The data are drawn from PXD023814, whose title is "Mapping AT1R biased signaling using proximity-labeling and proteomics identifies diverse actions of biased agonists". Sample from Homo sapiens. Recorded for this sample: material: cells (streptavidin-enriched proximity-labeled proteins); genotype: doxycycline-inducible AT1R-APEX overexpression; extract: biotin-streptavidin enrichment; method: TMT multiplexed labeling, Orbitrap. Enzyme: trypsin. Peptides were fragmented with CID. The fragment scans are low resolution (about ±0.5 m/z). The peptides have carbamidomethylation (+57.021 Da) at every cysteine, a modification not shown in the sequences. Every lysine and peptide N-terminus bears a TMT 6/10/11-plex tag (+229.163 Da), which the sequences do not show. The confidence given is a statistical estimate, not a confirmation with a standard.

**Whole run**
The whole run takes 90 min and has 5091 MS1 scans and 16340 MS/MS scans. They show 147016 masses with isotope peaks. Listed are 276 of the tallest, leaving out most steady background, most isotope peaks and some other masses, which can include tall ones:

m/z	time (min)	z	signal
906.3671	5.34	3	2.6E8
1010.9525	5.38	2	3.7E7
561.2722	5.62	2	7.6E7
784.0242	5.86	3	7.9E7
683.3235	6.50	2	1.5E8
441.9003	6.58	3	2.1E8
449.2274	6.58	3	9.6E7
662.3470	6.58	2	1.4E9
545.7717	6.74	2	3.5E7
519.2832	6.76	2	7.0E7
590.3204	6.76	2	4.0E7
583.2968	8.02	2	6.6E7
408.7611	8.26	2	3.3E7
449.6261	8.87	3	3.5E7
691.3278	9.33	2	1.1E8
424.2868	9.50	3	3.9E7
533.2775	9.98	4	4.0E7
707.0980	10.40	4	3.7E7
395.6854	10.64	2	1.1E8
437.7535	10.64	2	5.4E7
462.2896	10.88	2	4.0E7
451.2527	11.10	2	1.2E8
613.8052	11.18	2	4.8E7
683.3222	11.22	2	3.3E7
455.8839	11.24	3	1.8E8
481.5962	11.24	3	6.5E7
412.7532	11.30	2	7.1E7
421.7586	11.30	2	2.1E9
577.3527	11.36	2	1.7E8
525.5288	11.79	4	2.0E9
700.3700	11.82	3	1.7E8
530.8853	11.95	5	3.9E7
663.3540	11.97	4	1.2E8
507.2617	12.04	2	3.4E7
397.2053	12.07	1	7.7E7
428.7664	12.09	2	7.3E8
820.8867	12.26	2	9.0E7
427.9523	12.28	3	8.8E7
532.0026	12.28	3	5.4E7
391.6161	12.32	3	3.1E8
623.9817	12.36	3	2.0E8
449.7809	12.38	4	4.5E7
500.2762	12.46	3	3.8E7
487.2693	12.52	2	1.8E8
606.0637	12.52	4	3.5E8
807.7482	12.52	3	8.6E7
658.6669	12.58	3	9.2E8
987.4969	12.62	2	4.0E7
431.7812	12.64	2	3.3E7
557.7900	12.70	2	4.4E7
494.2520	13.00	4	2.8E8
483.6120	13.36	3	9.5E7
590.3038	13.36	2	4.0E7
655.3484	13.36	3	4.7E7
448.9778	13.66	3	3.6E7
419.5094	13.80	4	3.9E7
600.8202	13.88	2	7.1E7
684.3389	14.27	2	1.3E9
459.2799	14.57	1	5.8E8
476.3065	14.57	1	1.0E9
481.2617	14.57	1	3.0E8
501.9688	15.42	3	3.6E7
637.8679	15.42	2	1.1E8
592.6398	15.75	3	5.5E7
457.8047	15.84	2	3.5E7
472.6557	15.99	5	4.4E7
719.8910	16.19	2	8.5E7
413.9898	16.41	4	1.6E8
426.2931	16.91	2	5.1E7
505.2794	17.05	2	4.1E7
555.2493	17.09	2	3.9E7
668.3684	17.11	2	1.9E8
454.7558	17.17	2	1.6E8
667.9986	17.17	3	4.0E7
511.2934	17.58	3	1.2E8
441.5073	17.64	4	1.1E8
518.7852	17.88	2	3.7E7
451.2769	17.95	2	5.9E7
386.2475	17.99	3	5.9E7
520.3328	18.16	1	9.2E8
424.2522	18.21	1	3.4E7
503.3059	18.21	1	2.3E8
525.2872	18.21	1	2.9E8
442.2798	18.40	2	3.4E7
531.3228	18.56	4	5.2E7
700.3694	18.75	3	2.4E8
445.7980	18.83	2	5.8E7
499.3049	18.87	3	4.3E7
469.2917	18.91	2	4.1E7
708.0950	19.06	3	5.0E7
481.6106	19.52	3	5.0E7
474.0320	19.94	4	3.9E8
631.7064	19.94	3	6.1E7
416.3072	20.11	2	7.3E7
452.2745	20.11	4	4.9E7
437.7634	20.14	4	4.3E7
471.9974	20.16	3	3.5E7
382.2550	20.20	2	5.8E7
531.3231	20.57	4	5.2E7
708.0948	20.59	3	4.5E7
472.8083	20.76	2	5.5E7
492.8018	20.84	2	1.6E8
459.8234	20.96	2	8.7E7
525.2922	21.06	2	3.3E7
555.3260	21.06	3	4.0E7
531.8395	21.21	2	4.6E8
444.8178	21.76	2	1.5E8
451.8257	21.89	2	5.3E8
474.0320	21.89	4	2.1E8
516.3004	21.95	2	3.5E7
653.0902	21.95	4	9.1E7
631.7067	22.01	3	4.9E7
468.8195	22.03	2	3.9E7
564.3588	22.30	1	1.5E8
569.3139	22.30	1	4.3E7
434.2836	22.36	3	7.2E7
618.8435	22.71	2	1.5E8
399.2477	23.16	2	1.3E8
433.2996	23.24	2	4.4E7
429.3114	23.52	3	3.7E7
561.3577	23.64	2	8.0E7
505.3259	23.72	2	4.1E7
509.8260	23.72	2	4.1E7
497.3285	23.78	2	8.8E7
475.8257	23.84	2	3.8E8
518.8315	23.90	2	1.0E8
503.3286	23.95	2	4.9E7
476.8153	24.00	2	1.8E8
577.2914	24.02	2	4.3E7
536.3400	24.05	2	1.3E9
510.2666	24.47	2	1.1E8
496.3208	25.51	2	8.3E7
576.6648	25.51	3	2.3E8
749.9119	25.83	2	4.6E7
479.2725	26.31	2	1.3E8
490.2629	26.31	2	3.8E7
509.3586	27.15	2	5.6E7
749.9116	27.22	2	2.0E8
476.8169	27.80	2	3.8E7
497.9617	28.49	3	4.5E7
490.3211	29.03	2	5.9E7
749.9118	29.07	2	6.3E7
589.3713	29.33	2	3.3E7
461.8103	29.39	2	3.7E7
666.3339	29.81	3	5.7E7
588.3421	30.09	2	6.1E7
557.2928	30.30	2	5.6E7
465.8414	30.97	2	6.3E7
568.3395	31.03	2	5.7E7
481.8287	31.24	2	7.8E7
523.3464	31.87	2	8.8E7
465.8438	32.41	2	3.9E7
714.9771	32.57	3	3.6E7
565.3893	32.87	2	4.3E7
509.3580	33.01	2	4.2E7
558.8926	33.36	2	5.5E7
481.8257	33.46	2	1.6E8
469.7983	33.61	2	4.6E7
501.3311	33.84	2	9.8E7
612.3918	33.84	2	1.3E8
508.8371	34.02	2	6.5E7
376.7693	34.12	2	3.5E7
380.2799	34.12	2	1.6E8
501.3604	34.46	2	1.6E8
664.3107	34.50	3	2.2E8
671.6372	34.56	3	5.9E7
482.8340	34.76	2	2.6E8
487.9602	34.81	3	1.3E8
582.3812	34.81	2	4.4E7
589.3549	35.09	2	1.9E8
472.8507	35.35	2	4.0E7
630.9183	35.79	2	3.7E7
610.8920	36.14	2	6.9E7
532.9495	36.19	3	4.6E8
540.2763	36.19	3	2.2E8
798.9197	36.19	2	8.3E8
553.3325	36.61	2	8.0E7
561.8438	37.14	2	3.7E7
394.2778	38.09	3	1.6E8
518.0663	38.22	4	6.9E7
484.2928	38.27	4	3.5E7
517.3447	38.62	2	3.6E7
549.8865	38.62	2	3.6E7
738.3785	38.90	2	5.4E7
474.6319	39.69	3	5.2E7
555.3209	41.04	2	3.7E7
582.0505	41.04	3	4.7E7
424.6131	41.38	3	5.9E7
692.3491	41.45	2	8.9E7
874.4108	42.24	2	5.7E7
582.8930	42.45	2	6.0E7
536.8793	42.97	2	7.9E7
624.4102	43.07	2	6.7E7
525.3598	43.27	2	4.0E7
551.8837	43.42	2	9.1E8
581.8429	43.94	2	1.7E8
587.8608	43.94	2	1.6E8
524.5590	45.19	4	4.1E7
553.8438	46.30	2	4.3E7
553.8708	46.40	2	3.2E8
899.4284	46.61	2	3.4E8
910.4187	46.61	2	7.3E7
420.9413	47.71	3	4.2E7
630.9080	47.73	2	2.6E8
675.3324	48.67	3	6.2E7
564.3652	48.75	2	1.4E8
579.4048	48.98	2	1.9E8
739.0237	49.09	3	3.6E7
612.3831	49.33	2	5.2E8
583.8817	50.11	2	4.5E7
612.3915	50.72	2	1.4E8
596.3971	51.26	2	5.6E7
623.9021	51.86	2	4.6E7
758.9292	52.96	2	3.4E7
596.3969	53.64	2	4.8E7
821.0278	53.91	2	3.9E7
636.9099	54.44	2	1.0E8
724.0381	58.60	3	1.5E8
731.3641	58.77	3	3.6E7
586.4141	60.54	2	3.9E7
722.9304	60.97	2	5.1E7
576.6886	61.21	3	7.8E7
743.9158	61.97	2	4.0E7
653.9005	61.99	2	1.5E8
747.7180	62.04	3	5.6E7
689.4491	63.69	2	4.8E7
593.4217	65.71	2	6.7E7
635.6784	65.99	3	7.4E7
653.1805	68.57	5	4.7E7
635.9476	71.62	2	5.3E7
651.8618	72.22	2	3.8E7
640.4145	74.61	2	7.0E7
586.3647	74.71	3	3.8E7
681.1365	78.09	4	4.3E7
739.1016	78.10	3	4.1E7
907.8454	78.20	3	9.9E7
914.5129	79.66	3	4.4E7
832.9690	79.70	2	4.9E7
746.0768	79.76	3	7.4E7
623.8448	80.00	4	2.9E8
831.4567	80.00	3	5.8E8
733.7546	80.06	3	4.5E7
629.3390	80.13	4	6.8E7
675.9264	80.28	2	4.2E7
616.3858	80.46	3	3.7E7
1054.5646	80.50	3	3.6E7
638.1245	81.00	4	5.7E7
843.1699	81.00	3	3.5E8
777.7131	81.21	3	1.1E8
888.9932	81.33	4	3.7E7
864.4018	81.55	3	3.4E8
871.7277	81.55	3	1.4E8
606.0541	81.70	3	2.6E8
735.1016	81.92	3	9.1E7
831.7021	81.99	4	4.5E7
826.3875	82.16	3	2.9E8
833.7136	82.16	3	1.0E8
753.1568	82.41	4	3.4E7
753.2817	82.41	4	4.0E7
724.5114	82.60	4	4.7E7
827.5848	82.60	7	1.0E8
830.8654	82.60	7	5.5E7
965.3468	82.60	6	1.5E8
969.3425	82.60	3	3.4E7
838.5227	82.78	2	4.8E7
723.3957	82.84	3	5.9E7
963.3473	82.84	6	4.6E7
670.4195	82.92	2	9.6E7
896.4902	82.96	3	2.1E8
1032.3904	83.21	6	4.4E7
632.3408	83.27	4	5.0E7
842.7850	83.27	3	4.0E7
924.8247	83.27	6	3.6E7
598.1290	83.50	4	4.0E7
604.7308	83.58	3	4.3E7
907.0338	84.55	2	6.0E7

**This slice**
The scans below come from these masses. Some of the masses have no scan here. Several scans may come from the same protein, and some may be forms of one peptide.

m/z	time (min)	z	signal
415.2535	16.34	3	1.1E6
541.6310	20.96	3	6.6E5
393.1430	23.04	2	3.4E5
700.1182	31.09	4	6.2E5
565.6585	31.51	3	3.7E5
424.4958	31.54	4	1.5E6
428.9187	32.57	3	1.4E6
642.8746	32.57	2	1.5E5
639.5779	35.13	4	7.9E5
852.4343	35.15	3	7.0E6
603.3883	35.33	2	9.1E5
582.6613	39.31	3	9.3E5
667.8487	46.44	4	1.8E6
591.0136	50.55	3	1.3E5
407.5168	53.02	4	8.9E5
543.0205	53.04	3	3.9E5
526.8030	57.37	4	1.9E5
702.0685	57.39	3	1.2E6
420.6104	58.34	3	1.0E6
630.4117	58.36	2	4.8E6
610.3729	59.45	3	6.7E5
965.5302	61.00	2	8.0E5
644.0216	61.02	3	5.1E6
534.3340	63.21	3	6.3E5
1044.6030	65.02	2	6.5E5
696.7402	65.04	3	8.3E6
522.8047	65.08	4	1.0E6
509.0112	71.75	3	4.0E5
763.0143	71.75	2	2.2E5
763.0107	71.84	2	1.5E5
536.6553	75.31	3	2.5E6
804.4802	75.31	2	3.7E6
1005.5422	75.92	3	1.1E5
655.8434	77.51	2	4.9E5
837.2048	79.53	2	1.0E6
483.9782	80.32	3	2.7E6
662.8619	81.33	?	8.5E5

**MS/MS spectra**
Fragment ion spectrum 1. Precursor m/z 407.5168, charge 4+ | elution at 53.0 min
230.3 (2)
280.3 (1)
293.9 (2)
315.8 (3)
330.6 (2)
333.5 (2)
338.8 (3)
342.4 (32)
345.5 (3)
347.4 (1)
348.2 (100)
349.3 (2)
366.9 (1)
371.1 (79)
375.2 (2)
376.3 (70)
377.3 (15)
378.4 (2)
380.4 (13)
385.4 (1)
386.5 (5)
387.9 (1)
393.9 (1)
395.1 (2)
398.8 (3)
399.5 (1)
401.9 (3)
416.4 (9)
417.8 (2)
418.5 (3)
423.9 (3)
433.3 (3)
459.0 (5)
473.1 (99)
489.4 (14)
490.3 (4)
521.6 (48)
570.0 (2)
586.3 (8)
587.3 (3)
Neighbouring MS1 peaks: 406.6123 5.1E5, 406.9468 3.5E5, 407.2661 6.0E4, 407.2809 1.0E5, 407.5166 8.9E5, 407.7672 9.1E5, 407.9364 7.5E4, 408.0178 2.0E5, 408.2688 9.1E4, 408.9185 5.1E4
Top hit: LTHLHLPPLK - confident
Peak identities: 376.3 (y1), 489.4 (y2), 586.3 (y3), 342.4 (y4++), 398.8 (y5++), 473.1 (b6++), 521.6 (b7++), 570.0 (b8++), 380.4 (b8+++), 348.2 (b7+++ or b4++), 416.4 (b5++ or a2), 377.3 (y1 isotope), 490.3 (y2 isotope), 587.3 (y3 isotope)

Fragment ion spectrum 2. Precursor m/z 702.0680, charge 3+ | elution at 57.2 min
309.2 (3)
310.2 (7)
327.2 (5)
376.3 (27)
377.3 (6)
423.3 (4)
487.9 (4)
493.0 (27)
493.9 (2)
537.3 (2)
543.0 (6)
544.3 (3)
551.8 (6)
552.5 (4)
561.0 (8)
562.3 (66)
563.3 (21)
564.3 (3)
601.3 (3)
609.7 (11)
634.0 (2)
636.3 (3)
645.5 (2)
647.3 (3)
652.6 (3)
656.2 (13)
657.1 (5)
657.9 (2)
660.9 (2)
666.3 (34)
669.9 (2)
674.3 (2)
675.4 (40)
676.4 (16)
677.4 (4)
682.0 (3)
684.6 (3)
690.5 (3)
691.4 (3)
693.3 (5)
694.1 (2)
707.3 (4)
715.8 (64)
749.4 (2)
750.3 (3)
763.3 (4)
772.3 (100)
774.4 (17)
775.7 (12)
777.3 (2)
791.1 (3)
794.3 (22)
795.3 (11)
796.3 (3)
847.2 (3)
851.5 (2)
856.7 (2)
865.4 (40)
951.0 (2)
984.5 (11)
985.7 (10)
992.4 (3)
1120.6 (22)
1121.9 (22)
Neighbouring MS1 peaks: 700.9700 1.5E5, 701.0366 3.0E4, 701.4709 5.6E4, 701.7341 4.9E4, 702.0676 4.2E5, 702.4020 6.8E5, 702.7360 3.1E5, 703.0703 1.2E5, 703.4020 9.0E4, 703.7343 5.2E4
Top hit: QM(ox)TSTPTQPIVIWK - confident
Peak identities: 376.3 (y1), 562.3 (y2), 675.4 (y3), 774.4 (y4), 984.5 (y6), 493.0 (y6++), 656.2 (y9++), 693.3 (b4), 794.3 (b5), 992.4 (b7), 1120.6 (b8), 561.0 (b8++), 609.7 (b9++), 666.3 (b10++), 715.8 (b11++), 772.3 (b12++), 865.4 (b13++), 777.3 (b5-NH3), 377.3 (y1 isotope), 563.3 (y2 isotope), 676.4 (y3 isotope), 795.3 (b5 isotope)

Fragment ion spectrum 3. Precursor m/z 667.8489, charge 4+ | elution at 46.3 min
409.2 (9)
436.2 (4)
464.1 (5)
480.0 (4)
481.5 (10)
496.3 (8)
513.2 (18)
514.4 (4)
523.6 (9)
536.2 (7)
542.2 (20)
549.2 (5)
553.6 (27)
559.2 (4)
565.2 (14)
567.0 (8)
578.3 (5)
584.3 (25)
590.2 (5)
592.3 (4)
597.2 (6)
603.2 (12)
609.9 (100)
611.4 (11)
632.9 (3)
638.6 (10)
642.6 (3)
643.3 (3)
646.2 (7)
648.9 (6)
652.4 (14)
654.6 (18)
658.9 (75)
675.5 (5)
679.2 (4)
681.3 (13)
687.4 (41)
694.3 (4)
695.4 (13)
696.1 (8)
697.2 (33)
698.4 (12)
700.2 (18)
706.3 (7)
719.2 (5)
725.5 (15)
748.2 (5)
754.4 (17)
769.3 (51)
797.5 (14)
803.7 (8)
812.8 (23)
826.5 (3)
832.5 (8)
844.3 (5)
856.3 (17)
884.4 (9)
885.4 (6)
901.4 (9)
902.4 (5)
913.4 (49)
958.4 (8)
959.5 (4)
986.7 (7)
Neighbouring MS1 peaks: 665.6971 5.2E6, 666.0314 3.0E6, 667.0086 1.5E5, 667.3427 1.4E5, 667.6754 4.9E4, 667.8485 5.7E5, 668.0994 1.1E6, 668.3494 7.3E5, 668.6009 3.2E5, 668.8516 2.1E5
Top hit: ISSSKGSLGGGFSSGGFSGGSFSR - confident
Peak identities: 409.2 (y3), 496.3 (y4), 697.2 (y7), 844.3 (y8), 901.4 (y9), 958.4 (y10), 481.5 (b5++), 609.9 (b8++), 638.6 (b9++), 695.4 (b11++), 769.3 (b12++), 812.8 (b13++), 856.3 (b14++), 884.4 (b15++), 913.4 (b16++), 592.3 (y6-H2O), 698.4 (y7 isotope), 902.4 (y9 isotope), 959.5 (y10 isotope)

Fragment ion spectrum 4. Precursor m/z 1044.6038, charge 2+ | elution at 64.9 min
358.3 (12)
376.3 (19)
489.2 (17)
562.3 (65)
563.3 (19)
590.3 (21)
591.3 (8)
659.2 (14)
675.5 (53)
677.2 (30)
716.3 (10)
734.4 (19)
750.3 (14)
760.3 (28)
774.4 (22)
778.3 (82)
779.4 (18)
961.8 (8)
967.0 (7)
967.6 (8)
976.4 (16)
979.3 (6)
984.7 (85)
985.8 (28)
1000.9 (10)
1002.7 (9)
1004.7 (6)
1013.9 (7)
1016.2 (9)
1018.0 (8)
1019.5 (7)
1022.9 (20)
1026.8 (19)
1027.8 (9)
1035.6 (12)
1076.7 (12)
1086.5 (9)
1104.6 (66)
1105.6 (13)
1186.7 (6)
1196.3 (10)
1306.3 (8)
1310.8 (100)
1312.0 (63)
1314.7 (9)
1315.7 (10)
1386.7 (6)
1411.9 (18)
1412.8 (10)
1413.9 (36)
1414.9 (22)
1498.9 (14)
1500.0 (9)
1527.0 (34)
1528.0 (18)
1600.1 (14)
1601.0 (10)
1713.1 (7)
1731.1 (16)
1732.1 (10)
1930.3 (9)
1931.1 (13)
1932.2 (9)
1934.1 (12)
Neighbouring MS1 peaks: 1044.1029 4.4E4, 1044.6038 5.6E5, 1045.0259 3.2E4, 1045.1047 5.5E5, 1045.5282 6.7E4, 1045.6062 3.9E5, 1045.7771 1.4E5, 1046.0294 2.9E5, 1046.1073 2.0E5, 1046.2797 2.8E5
Relative to scan 2, this peptide measures about 15.99 Da lighter. Recurring here: scan 2's y1, y3, y4 and y6. Shifted by that mass: that scan's b4 to 677.2, b5 to 778.3, b7 to 976.4, b8 to 1104.6.
Top hit: QMTSTPTQPIVIWK - confident
Peak identities: 376.3 (y1), 675.5 (y3), 774.4 (y4), 984.7 (y6), 1310.8 (y9), 1411.9 (y10), 1498.9 (y11), 1600.1 (y12), 1731.1 (y13), 358.3 (b1), 489.2 (b2), 590.3 (b3), 677.2 (b4), 778.3 (b5), 976.4 (b7), 1104.6 (b8), 1314.7 (b10), 1413.9 (b11), 1527.0 (b12), 967.6 (y6-NH3), 659.2 (b4-H2O), 760.3 (b5-H2O), 1086.5 (b8-H2O), 562.3 (y2 or a3), 750.3 (a5 or y11++), 1035.6 (precursor-H2O++), 591.3 (b3 isotope), 779.4 (b5 isotope), 985.8 (y6 isotope), 1105.6 (b8 isotope), 1312.0 (y9 isotope), 1412.8 (y10 isotope), 1414.9 (b11 isotope), 1500.0 (y11 isotope), 1528.0 (b12 isotope), 1601.0 (y12 isotope), 1732.1 (y13 isotope)

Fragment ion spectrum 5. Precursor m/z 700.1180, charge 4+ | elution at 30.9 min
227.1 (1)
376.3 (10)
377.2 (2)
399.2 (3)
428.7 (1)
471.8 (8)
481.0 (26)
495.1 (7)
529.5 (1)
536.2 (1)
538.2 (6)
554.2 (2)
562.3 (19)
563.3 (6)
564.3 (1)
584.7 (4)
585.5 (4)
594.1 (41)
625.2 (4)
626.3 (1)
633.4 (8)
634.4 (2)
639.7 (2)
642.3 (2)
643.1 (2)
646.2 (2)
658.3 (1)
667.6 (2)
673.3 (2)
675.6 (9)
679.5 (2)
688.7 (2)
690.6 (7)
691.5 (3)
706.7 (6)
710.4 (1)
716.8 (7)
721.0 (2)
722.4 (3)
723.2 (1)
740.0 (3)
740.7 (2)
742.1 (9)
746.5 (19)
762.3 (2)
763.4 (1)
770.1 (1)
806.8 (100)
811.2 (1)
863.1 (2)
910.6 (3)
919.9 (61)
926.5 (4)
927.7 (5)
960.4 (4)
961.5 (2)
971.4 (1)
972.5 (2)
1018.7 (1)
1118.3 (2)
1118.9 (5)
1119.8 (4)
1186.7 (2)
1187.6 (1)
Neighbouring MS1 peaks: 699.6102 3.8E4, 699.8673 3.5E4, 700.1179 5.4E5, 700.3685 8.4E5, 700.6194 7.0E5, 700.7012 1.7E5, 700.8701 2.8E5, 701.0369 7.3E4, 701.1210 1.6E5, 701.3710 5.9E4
Top hit: KEDEPPEQAEPEPTEAWK - confident
Peak identities: 376.3 (y1), 562.3 (y2), 633.4 (y3), 1186.7 (y8), 594.1 (y8++), 742.1 (b9++), 806.8 (b10++), 471.8 (b4-H2O++ or y6-H2O++), 481.0 (b4++ or y6++), 919.9 (y14++ or b12++), 377.2 (y1 isotope), 563.3 (y2 isotope), 634.4 (y3 isotope), 1187.6 (y8 isotope)

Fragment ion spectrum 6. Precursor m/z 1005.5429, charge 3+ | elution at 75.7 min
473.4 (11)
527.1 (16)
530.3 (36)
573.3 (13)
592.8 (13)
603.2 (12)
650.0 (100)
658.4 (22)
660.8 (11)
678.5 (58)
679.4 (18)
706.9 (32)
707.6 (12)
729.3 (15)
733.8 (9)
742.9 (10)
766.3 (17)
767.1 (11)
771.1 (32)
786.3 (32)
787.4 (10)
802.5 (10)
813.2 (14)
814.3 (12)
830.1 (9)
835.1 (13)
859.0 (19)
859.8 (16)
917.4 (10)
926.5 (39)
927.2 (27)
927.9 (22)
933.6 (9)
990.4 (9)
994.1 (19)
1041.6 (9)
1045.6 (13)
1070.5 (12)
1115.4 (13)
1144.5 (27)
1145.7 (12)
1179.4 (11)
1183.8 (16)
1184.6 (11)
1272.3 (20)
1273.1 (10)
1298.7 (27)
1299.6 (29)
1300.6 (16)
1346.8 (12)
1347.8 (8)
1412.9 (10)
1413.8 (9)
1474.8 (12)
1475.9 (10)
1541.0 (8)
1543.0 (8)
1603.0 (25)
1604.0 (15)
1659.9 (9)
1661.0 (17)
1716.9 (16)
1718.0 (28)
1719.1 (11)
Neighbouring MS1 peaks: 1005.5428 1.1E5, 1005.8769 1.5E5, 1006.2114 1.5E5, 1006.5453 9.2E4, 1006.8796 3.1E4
Top hit: VCNPIISGLYQGAGGPGPGGFGAQGPK - probable
Peak identities: 473.4 (y2), 530.3 (y3), 658.4 (y4), 729.3 (y5), 786.3 (y6), 933.6 (y7), 990.4 (y8), 1144.5 (y10), 1298.7 (y12), 650.0 (y12++), 678.5 (y13++), 1412.9 (y14), 706.9 (y14++), 742.9 (y15++), 771.1 (y16++), 835.1 (y17++), 603.2 (b3), 926.5 (b6), 1070.5 (b8), 1183.8 (b9), 1346.8 (b10), 1474.8 (b11), 1603.0 (b13), 1659.9 (b14), 1716.9 (b15), 859.0 (b15++), 1041.6 (b20++), 1115.4 (b21++), 1179.4 (b23++), 787.4 (y6 isotope), 1145.7 (y10 isotope), 1184.6 (b9 isotope), 1347.8 (b10 isotope), 1413.8 (y14 isotope), 1475.9 (b11 isotope), 1604.0 (b13 isotope)

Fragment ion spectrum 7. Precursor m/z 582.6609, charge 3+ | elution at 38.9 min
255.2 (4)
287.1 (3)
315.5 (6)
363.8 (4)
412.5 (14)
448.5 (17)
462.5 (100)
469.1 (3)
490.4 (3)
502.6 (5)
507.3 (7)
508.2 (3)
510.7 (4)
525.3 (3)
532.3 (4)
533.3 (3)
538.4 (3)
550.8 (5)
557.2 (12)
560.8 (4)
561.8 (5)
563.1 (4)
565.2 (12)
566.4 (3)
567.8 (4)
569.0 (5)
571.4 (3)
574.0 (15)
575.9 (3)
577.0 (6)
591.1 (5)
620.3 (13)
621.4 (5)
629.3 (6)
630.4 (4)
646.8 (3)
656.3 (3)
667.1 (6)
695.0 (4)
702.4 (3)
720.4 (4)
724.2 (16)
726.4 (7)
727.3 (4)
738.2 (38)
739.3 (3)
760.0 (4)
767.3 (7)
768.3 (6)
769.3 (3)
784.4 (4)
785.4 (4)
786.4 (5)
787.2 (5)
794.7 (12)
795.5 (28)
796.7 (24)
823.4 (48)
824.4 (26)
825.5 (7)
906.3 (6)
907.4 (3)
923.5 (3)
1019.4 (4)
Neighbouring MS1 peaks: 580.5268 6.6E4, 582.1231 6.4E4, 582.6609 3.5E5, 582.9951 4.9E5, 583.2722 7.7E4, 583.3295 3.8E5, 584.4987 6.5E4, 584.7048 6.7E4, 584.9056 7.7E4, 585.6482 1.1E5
Top hit: NYLFRPPPPYPR - confident
Peak identities: 532.3 (y4), 629.3 (y5), 726.4 (y6), 363.8 (y6++), 823.4 (y7), 412.5 (y7++), 507.3 (b2), 767.3 (b4), 923.5 (b5), 462.5 (b5++), 656.3 (b9++), 738.2 (b10++), 786.4 (b11++), 620.3 (b3 or y10++), 508.2 (b2 isotope), 727.3 (y6 isotope), 824.4 (y7 isotope)

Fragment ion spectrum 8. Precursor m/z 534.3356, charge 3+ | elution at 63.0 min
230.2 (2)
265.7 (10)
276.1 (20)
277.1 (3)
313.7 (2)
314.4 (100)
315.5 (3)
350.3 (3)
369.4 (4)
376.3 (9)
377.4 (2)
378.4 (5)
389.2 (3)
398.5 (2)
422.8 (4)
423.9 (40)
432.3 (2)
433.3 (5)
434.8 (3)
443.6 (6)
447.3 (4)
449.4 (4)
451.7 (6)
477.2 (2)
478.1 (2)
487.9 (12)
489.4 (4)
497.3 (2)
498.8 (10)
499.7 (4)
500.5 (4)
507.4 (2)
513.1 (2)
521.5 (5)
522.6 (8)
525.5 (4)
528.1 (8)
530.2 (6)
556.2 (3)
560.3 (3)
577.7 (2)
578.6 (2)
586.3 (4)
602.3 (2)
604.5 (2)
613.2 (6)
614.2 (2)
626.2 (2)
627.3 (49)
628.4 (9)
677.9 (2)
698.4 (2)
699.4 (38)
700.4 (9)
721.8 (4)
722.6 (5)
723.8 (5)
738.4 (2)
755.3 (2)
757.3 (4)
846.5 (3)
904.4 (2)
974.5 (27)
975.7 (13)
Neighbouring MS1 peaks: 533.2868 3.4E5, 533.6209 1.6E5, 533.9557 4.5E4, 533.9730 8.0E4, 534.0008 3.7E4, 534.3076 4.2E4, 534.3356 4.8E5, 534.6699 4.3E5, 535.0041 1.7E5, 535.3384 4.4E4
Top hit: ATLAIFQPPGK - probable
Peak identities: 376.3 (y1), 433.3 (y2), 530.2 (y3), 265.7 (y3++), 627.3 (y4), 314.4 (y4++), 378.4 (y5++), 451.7 (y6++), 586.3 (b4), 699.4 (b5), 350.3 (b5++), 846.5 (b6), 423.9 (b6++), 974.5 (b7), 487.9 (b7++), 497.3 (b3-H2O), 377.4 (y1 isotope), 628.4 (y4 isotope), 700.4 (b5 isotope), 975.7 (b7 isotope)

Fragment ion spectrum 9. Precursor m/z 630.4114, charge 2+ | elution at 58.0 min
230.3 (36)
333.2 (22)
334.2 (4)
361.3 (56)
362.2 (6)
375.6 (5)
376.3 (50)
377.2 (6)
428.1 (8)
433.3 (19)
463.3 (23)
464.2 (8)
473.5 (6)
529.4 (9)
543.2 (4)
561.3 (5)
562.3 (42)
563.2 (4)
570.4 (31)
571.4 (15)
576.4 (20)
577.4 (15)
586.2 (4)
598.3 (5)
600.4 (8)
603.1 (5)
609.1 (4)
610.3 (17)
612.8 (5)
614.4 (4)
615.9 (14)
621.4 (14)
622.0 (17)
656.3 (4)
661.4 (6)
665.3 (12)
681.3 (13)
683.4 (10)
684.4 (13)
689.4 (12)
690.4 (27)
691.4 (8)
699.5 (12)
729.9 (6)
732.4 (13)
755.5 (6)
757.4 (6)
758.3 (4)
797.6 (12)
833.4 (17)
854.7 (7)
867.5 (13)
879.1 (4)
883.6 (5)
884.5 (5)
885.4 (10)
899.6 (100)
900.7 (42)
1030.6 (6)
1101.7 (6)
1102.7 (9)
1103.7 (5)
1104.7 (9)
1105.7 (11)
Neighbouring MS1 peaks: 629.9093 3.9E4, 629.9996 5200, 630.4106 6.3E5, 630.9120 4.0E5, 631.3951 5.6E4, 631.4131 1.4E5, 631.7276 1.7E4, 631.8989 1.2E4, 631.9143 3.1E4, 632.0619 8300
Top hit: MPILISK - probable
Peak identities: 376.3 (y1), 463.3 (y2), 576.4 (y3), 689.4 (y4), 899.6 (y6), 361.3 (b1), 571.4 (b3), 684.4 (b4), 797.6 (b5), 884.5 (b6), 333.2 (a1), 621.4 (precursor-H2O++), 362.2 (b1 isotope), 377.2 (y1 isotope), 464.2 (y2 isotope), 900.7 (y6 isotope)

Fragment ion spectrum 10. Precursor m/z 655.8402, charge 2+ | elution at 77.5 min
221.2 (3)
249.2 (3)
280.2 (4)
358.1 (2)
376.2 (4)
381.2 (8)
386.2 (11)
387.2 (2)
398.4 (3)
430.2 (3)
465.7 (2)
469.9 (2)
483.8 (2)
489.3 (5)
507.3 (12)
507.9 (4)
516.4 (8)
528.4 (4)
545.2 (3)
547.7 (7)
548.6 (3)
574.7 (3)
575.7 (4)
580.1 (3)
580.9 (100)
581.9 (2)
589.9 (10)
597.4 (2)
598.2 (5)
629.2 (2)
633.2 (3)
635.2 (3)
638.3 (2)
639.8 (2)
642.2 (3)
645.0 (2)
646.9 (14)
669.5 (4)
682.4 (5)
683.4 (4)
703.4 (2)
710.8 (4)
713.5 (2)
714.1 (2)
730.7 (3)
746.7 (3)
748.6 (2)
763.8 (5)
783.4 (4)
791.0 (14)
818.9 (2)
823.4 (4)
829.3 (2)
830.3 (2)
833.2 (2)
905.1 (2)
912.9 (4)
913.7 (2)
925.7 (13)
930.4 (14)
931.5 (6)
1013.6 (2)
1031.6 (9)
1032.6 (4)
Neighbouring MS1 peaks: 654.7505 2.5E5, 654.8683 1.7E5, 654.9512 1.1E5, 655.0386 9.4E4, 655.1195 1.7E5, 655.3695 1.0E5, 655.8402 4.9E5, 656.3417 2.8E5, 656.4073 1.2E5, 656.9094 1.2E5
Top hit: GVPWNFTFN - confident
Peak identities: 280.2 (y2), 381.2 (y3), 642.2 (y5), 925.7 (y7), 386.2 (b2), 669.5 (b4), 783.4 (b5), 930.4 (b6), 1031.6 (b7), 1013.6 (b7-H2O), 646.9 (precursor-H2O++), 387.2 (b2 isotope), 931.5 (b6 isotope), 1032.6 (b7 isotope)

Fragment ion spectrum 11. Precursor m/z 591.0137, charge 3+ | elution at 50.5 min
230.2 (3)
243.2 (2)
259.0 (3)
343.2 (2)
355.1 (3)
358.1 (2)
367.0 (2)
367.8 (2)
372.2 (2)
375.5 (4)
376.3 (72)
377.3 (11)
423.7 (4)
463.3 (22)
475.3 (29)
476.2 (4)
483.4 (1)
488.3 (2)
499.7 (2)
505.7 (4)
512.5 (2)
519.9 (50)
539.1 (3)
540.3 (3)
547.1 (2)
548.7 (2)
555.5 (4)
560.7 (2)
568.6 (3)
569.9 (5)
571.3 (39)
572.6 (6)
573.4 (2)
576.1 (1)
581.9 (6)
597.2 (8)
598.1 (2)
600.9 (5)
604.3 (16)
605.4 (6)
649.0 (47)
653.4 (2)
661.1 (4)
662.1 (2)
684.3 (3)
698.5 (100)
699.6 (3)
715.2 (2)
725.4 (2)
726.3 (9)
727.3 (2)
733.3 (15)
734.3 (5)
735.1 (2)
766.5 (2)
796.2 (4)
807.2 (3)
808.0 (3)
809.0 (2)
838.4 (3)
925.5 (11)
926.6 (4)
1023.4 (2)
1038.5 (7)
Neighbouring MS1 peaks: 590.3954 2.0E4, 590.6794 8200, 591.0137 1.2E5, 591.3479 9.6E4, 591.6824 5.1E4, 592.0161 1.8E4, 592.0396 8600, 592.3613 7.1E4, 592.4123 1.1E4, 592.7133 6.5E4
Top hit: EVIPQEIEEVK - confident
Peak identities: 376.3 (y1), 475.3 (y2), 604.3 (y3), 733.3 (y4), 423.7 (y5++), 600.9 (y8++), 571.3 (b3), 925.5 (b6), 463.3 (b6++), 1038.5 (b7), 519.9 (b7++), 649.0 (b9++), 698.5 (b10++), 377.3 (y1 isotope), 476.2 (y2 isotope), 605.4 (y3 isotope), 734.3 (y4 isotope), 926.6 (b6 isotope)

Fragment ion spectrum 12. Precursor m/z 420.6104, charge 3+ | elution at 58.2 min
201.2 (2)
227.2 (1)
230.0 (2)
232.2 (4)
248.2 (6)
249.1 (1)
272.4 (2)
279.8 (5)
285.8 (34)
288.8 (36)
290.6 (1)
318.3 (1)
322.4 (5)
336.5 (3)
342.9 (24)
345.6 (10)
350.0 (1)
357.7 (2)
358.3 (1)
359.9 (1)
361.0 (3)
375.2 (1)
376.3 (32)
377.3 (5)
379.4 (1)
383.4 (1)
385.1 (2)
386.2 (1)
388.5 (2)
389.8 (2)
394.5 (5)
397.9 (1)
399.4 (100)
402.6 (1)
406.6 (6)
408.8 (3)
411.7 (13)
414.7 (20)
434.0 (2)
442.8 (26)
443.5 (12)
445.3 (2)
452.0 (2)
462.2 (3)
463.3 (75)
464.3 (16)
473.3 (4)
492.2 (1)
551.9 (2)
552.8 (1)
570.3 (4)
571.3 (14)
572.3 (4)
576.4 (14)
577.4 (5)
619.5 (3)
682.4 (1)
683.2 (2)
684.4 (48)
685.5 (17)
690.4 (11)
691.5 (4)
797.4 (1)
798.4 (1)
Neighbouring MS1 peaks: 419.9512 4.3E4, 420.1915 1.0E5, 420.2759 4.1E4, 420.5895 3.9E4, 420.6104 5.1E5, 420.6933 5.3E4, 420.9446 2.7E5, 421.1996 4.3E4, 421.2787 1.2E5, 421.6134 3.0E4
Same neutral mass as scan 9, at another charge and at about the same time. Recurring here: scan 9's b3, b4, y1, y2 and y3.
Top hit: MPILISK - confident
Peak identities: 376.3 (y1), 463.3 (y2), 232.2 (y2++), 576.4 (y3), 288.8 (y3++), 345.6 (y4++), 571.3 (b3), 684.4 (b4), 342.9 (b4++), 399.4 (b5++), 442.8 (b6++), 414.7 (precursor-H2O+++), 377.3 (y1 isotope), 464.3 (y2 isotope), 572.3 (b3 isotope), 577.4 (y3 isotope), 685.5 (b4 isotope)

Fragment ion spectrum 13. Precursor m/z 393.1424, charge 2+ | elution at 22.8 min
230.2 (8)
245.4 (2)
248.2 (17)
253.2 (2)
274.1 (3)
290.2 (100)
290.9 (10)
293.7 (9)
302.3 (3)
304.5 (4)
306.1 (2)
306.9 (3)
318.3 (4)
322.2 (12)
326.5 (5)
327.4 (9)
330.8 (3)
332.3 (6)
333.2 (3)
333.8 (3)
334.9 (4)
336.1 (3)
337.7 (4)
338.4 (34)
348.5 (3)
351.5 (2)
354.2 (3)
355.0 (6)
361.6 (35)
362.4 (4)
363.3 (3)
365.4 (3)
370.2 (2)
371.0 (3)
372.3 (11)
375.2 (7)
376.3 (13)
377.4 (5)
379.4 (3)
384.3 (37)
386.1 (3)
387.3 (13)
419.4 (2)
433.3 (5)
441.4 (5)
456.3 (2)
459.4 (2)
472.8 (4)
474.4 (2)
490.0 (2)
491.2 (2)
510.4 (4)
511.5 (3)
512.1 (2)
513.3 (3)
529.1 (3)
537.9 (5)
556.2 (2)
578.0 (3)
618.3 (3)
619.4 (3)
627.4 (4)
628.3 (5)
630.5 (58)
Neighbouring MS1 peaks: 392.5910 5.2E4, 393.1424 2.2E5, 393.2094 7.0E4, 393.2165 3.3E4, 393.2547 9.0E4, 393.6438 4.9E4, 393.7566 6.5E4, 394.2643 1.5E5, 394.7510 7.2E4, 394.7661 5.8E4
Top hit: unknown

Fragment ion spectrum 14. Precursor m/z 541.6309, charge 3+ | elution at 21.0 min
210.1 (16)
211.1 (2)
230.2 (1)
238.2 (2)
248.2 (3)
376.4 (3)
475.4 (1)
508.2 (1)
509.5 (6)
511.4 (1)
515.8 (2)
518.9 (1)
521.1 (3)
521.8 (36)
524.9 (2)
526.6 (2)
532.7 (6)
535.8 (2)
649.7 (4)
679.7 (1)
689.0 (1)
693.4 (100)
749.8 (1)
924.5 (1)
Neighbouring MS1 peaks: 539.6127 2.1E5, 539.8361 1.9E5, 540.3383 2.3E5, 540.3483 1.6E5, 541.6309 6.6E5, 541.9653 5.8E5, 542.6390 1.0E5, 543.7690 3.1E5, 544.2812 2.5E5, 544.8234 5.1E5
Top hit: no peptide assigned

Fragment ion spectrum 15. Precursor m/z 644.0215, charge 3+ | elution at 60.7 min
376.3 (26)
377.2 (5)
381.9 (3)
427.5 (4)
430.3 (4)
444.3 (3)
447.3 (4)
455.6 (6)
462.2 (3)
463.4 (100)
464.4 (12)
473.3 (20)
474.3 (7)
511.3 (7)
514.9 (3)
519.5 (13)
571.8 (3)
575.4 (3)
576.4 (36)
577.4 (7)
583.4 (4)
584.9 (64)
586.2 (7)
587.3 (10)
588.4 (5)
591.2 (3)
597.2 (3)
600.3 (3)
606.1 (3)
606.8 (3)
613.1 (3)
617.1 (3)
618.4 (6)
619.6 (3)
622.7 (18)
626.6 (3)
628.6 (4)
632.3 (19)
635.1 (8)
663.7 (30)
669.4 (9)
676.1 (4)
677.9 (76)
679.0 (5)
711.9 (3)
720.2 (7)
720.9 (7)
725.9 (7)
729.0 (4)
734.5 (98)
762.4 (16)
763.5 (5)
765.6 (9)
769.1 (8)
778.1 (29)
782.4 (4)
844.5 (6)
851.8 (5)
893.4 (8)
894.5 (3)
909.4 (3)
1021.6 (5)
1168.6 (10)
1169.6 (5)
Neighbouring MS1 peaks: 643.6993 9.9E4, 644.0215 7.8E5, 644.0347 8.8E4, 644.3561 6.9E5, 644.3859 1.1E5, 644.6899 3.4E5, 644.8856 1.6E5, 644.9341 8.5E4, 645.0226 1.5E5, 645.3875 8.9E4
Top hit: SLSTFQQM(ox)WISK - confident
Peak identities: 376.3 (y1), 463.4 (y2), 576.4 (y3), 762.4 (y4), 909.4 (y5), 519.5 (y6++), 583.4 (y7++), 430.3 (b2), 618.4 (b4), 893.4 (b6), 447.3 (b6++), 1021.6 (b7), 1168.6 (b8), 584.9 (b8++), 677.9 (b9++), 734.5 (b10++), 778.1 (b11++), 600.3 (b4-H2O), 769.1 (b11-H2O++), 377.2 (y1 isotope), 464.4 (y2 isotope), 577.4 (y3 isotope), 619.6 (b4 isotope), 763.5 (y4 isotope), 894.5 (b6 isotope), 1169.6 (b8 isotope)

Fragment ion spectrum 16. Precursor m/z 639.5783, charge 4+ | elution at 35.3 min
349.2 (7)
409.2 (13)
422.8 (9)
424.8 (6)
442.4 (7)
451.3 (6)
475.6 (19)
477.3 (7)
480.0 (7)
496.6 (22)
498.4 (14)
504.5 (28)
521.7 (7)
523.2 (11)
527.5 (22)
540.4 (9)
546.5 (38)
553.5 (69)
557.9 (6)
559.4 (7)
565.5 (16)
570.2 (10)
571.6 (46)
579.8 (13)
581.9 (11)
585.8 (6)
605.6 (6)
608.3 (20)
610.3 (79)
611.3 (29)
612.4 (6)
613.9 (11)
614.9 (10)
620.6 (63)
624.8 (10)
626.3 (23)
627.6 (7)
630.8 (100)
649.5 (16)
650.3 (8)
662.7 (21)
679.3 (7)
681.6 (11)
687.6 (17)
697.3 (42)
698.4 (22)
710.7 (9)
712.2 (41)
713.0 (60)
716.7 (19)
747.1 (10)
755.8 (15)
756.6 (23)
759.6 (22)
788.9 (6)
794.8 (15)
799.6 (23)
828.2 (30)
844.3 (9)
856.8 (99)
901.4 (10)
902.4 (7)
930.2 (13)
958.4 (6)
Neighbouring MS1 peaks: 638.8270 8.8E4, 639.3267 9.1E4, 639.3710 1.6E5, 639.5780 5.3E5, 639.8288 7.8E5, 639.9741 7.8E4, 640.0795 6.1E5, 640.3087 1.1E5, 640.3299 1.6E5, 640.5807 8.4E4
Relative to scan 3, the neutral mass is about 113.08 Da lighter. The peaks in common include that scan's y3, y8, y9 and y10. Shifted by that mass, divided by the ion's charge: scan 3's b5++ to 424.8 (b4++ here), b14++ to 799.6 (b13++ here), b15++ to 828.2 (b14++ here), b16++ to 856.8 (b15++ here).
Top hit: SSSKGSLGGGFSSGGFSGGSFSR - confident
Peak identities: 409.2 (y3), 553.5 (y5), 610.3 (y6), 349.2 (y7++), 844.3 (y8), 901.4 (y9), 451.3 (y9++), 958.4 (y10), 480.0 (y10++), 424.8 (b4++), 799.6 (b13++), 828.2 (b14++), 856.8 (b15++), 930.2 (b16++), 557.9 (y12-H2O++), 697.3 (y7 or y15++), 712.2 (b11++ or y21-H2O+++), 611.3 (y6 isotope), 902.4 (y9 isotope)

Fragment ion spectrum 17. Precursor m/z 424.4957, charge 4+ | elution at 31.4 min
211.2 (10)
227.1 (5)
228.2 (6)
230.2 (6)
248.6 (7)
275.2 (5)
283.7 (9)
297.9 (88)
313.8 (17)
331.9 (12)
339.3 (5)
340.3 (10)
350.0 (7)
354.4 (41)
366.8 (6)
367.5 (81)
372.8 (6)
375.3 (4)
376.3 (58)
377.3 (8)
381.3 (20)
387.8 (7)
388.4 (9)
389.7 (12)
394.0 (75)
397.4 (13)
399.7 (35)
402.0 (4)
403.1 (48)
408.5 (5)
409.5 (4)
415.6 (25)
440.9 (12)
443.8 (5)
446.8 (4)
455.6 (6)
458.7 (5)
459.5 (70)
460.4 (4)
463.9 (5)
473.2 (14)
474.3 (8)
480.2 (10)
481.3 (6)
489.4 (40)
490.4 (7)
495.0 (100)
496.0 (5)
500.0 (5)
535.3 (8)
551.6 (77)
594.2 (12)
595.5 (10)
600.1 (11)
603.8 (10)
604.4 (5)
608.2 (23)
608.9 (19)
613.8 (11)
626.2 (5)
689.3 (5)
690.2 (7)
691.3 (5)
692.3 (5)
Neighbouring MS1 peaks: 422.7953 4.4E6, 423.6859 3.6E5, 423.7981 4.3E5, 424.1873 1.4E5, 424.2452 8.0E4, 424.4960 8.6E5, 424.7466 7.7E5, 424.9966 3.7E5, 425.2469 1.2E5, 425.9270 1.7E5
Top hit: HLNLAMCHLK - confident
Peak identities: 376.3 (y1), 489.4 (y2), 313.8 (y3++), 394.0 (y4++), 459.5 (y5++), 495.0 (y6++), 551.6 (y7++), 480.2 (b2), 594.2 (b3), 297.9 (b3++), 354.4 (b4++), 389.7 (b5++), 603.8 (b8++), 403.1 (b8+++), 440.9 (b9+++), 339.3 (a1), 377.3 (y1 isotope), 490.4 (y2 isotope)

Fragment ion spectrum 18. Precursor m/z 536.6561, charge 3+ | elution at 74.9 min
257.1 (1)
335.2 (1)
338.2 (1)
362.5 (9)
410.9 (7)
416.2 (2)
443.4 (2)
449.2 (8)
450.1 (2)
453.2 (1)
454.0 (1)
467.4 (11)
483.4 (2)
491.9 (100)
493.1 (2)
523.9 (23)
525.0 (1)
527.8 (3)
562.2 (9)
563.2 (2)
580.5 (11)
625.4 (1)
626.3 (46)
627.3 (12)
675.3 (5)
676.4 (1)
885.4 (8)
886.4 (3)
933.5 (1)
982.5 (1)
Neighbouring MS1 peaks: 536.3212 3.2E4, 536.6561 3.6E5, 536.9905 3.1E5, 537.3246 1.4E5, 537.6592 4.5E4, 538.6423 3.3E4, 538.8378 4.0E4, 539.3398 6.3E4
Top hit: SVPLPPLILNCR - confident
Peak identities: 449.2 (y3), 562.2 (y4), 675.3 (y5), 885.4 (y7), 982.5 (y8), 491.9 (y8++), 416.2 (b2), 626.3 (b4), 362.5 (b5++), 410.9 (b6++), 933.5 (b7), 467.4 (b7++), 523.9 (b8++), 580.5 (b9++), 450.1 (y3 isotope), 563.2 (y4 isotope), 627.3 (b4 isotope), 676.4 (y5 isotope), 886.4 (y7 isotope)

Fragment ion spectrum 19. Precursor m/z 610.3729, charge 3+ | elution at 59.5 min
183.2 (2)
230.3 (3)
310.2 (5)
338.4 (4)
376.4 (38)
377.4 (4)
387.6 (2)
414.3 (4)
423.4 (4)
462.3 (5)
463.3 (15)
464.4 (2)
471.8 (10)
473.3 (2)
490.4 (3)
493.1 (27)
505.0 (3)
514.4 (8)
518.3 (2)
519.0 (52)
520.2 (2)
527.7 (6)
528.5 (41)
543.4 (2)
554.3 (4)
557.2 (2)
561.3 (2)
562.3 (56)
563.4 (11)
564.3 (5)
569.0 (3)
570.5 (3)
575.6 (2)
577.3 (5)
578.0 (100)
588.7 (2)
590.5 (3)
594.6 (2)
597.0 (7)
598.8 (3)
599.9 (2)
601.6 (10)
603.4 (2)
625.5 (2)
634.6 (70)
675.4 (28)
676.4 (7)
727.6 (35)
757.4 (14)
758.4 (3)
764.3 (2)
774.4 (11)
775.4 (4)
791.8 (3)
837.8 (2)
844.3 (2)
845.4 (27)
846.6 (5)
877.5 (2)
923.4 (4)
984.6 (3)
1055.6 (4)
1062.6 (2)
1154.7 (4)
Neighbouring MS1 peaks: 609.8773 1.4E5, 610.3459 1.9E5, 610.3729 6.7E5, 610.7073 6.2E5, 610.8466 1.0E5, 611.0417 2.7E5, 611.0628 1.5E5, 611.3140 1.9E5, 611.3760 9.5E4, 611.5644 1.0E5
Relative to scan 4, the neutral mass is about 259.10 Da lighter. Recurring here: that scan's y1, y3, y4 and y6. Moved by the same mass: that scan's b8 to 845.4 (b6 here), b10 to 1055.6 (b8 here), b11 to 1154.7 (b9 here).
Top hit: TSTPTQPIVIWK - probable
Peak identities: 376.4 (y1), 562.3 (y2), 675.4 (y3), 774.4 (y4), 984.6 (y6), 493.1 (y6++), 845.4 (b6), 423.4 (b6++), 471.8 (b7++), 1055.6 (b8), 528.5 (b8++), 1154.7 (b9), 578.0 (b9++), 634.6 (b10++), 727.6 (b11++), 757.4 (y4-NH3), 625.5 (b10-H2O++), 377.4 (y1 isotope), 563.4 (y2 isotope), 676.4 (y3 isotope), 758.4 (y4-NH3 isotope), 775.4 (y4 isotope), 846.6 (b6 isotope)

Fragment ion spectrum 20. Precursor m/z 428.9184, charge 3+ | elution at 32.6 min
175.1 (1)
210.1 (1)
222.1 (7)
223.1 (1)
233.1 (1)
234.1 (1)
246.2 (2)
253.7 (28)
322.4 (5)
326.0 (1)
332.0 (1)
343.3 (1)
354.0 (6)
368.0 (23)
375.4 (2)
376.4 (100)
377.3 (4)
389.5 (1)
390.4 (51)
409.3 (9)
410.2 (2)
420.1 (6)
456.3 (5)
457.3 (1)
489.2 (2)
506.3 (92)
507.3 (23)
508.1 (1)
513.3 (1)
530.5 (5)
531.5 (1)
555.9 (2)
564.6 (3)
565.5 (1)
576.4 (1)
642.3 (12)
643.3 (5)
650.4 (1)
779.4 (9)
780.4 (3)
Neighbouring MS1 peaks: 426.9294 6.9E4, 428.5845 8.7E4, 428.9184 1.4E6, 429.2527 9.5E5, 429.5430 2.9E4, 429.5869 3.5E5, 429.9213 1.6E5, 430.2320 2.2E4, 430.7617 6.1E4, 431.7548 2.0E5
Top hit: ILWHPYAR - confident
Peak identities: 246.2 (y2), 409.3 (y3), 506.3 (y4), 253.7 (y4++), 322.4 (y5++), 456.3 (b2), 642.3 (b3), 779.4 (b4), 390.4 (b4++), 410.2 (y3 isotope), 457.3 (b2 isotope), 507.3 (y4 isotope), 780.4 (b4 isotope)

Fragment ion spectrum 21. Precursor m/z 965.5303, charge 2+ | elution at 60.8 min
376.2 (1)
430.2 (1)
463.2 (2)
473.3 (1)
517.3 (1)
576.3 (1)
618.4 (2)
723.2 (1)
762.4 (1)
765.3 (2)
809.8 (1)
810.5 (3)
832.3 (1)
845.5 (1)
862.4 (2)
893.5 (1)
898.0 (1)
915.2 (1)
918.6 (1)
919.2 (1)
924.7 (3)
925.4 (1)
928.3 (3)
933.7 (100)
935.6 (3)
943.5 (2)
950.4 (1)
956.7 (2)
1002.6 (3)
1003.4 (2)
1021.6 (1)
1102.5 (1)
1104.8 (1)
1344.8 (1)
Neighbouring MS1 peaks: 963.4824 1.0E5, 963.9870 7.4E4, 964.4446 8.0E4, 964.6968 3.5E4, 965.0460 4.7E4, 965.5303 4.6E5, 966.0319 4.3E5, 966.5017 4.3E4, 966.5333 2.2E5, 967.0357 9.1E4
Same neutral mass as scan 15, in a different charge state and at about the same time. The peaks in common include scan 15's b4, b6, y1, y2, y3 and y4.
Top hit: SLSTFQQM(ox)WISK - probable
Peak identities: 376.2 (y1), 463.2 (y2), 576.3 (y3), 762.4 (y4), 618.4 (b4), 893.5 (b6), 956.7 (precursor-H2O++)

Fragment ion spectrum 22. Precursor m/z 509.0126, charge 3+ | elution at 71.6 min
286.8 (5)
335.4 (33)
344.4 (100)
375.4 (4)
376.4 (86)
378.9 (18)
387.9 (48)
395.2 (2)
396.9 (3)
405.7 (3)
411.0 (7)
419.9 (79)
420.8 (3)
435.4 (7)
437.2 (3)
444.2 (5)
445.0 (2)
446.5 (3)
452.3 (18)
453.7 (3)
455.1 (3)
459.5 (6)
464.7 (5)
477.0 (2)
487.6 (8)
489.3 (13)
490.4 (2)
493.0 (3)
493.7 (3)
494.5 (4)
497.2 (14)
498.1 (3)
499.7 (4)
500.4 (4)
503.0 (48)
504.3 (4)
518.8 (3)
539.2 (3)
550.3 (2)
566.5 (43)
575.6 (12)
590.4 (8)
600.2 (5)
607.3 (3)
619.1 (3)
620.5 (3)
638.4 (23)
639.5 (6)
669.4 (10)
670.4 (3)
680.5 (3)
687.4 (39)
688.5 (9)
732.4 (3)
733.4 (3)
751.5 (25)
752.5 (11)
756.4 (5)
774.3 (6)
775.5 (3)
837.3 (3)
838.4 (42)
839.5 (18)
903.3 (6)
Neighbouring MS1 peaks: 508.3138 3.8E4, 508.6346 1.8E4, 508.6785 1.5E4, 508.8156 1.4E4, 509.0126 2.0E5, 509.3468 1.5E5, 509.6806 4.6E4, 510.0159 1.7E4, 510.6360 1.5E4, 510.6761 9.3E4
Top hit: VPVLISPTLK - probable
Peak identities: 489.3 (y2), 590.4 (y3), 687.4 (y4), 344.4 (y4++), 387.9 (y5++), 550.3 (y8++), 638.4 (b4), 751.5 (b5), 376.4 (b5++), 838.4 (b6), 419.9 (b6++), 575.6 (b9++), 669.4 (y4-H2O), 378.9 (y5-H2O++), 620.5 (b4-H2O), 733.4 (b5-H2O), 566.5 (b9-H2O++), 503.0 (precursor-H2O+++), 490.4 (y2 isotope), 639.5 (b4 isotope), 688.5 (y4 isotope), 752.5 (b5 isotope), 839.5 (b6 isotope)

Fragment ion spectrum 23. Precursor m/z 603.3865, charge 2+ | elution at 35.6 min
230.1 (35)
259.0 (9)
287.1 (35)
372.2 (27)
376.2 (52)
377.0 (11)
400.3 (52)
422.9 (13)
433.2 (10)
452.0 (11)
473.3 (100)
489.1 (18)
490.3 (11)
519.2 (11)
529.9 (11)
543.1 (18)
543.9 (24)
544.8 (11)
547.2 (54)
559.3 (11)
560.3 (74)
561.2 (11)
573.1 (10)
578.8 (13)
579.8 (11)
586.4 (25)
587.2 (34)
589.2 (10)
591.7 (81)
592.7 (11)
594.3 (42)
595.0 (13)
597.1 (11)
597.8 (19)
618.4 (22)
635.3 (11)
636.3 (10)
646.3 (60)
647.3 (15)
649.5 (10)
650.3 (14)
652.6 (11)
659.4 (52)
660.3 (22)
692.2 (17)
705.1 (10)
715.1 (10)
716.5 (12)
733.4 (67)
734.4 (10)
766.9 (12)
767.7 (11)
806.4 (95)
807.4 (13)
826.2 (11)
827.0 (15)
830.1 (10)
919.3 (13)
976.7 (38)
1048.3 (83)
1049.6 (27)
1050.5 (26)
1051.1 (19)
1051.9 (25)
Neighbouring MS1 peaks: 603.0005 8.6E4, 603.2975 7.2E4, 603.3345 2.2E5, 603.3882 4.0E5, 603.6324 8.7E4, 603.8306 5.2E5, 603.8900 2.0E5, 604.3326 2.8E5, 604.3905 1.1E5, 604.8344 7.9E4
Top hit: GIFVSPK - confident
Peak identities: 376.2 (y1), 473.3 (y2), 560.3 (y3), 659.4 (y4), 806.4 (y5), 287.1 (b1), 400.3 (b2), 547.2 (b3), 646.3 (b4), 733.4 (b5), 372.2 (a2), 519.2 (a3), 618.4 (a4), 594.3 (precursor-H2O++), 377.0 (y1 isotope), 561.2 (y3 isotope), 647.3 (b4 isotope), 660.3 (y4 isotope), 734.4 (b5 isotope), 807.4 (y5 isotope)

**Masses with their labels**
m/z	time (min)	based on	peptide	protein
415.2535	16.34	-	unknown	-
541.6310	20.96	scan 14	unknown	-
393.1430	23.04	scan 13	unknown	-
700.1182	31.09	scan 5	KEDEPPEQAEPEPTEAWK	EPB41
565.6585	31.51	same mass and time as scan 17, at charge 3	HLNLAMCHLK	FKBP4
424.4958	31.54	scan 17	HLNLAMCHLK	FKBP4
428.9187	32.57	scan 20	ILWHPYAR	NIBAN2
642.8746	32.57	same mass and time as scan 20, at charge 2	ILWHPYAR	NIBAN2
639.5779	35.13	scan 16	SSSKGSLGGGFSSGGFSGGSFSR	KRT10 (or a close relative), a contaminant
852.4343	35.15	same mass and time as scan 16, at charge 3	SSSKGSLGGGFSSGGFSGGSFSR	KRT10 (or a close relative), a contaminant
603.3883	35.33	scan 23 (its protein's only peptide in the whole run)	GIFVSPK	SLC7A6 (or a close relative) (rests on one peptide)
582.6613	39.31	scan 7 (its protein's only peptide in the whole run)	NYLFRPPPPYPR	PTPN14 (rests on one peptide)
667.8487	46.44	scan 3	ISSSKGSLGGGFSSGGFSGGSFSR	KRT10 (or a close relative), a contaminant
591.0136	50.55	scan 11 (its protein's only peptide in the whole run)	EVIPQEIEEVK	DST (rests on one peptide)
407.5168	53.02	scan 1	LTHLHLPPLK	CBARP
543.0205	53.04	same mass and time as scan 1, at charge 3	LTHLHLPPLK	CBARP
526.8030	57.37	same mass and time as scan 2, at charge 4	QM(ox)TSTPTQPIVIWK	LSR
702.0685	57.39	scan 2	QM(ox)TSTPTQPIVIWK	LSR
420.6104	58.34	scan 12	MPILISK	SNTB1 (or a close relative)
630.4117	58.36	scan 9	MPILISK	SNTB1 (or a close relative)
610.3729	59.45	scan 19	TSTPTQPIVIWK	LSR
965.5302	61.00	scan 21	SLSTFQQM(ox)WISK	ACTG1 (or a close relative)
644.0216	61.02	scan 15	SLSTFQQM(ox)WISK	ACTG1 (or a close relative)
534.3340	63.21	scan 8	ATLAIFQPPGK	CBARP
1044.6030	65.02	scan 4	QMTSTPTQPIVIWK	LSR
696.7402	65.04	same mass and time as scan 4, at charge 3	QMTSTPTQPIVIWK	LSR
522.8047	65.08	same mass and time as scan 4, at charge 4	QMTSTPTQPIVIWK	LSR
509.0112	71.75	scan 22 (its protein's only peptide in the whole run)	VPVLISPTLK	ABL2 (rests on one peptide)
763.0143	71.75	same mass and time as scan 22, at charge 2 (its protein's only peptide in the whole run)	VPVLISPTLK	ABL2 (rests on one peptide)
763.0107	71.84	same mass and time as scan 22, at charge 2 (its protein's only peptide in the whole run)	VPVLISPTLK	ABL2 (rests on one peptide)
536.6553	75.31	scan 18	SVPLPPLILNCR	MFAP3
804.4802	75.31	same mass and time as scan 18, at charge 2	SVPLPPLILNCR	MFAP3
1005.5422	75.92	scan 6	VCNPIISGLYQGAGGPGPGGFGAQGPK	HSPA1A
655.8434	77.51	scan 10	GVPWNFTFN	EPB41
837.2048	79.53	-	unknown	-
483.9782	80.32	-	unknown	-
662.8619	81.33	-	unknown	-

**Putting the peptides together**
- Scans 1 and 8: 2 peptides of Voltage-dependent calcium channel beta subunit-associated regulatory protein (CBARP, Q8N350). These scans cover residues 168-177 and 203-213 of its 705 residues.
- Scans 2, 4 and 19: 2 peptides of Lipolysis-stimulated lipoprotein receptor (LSR, Q86X29). These scans cover residues 114-127 of its 649 residues.
- Scans 3 and 16: 2 peptides of Keratin, type I cytoskeletal 10 (KRT10, P13645), a common contaminant. These scans cover residues 36-59 of its 584 residues.
- Scans 5 and 10: 2 peptides of Protein 4.1 (EPB41, P11171). These scans cover residues 277-285 and 598-615 of its 864 residues.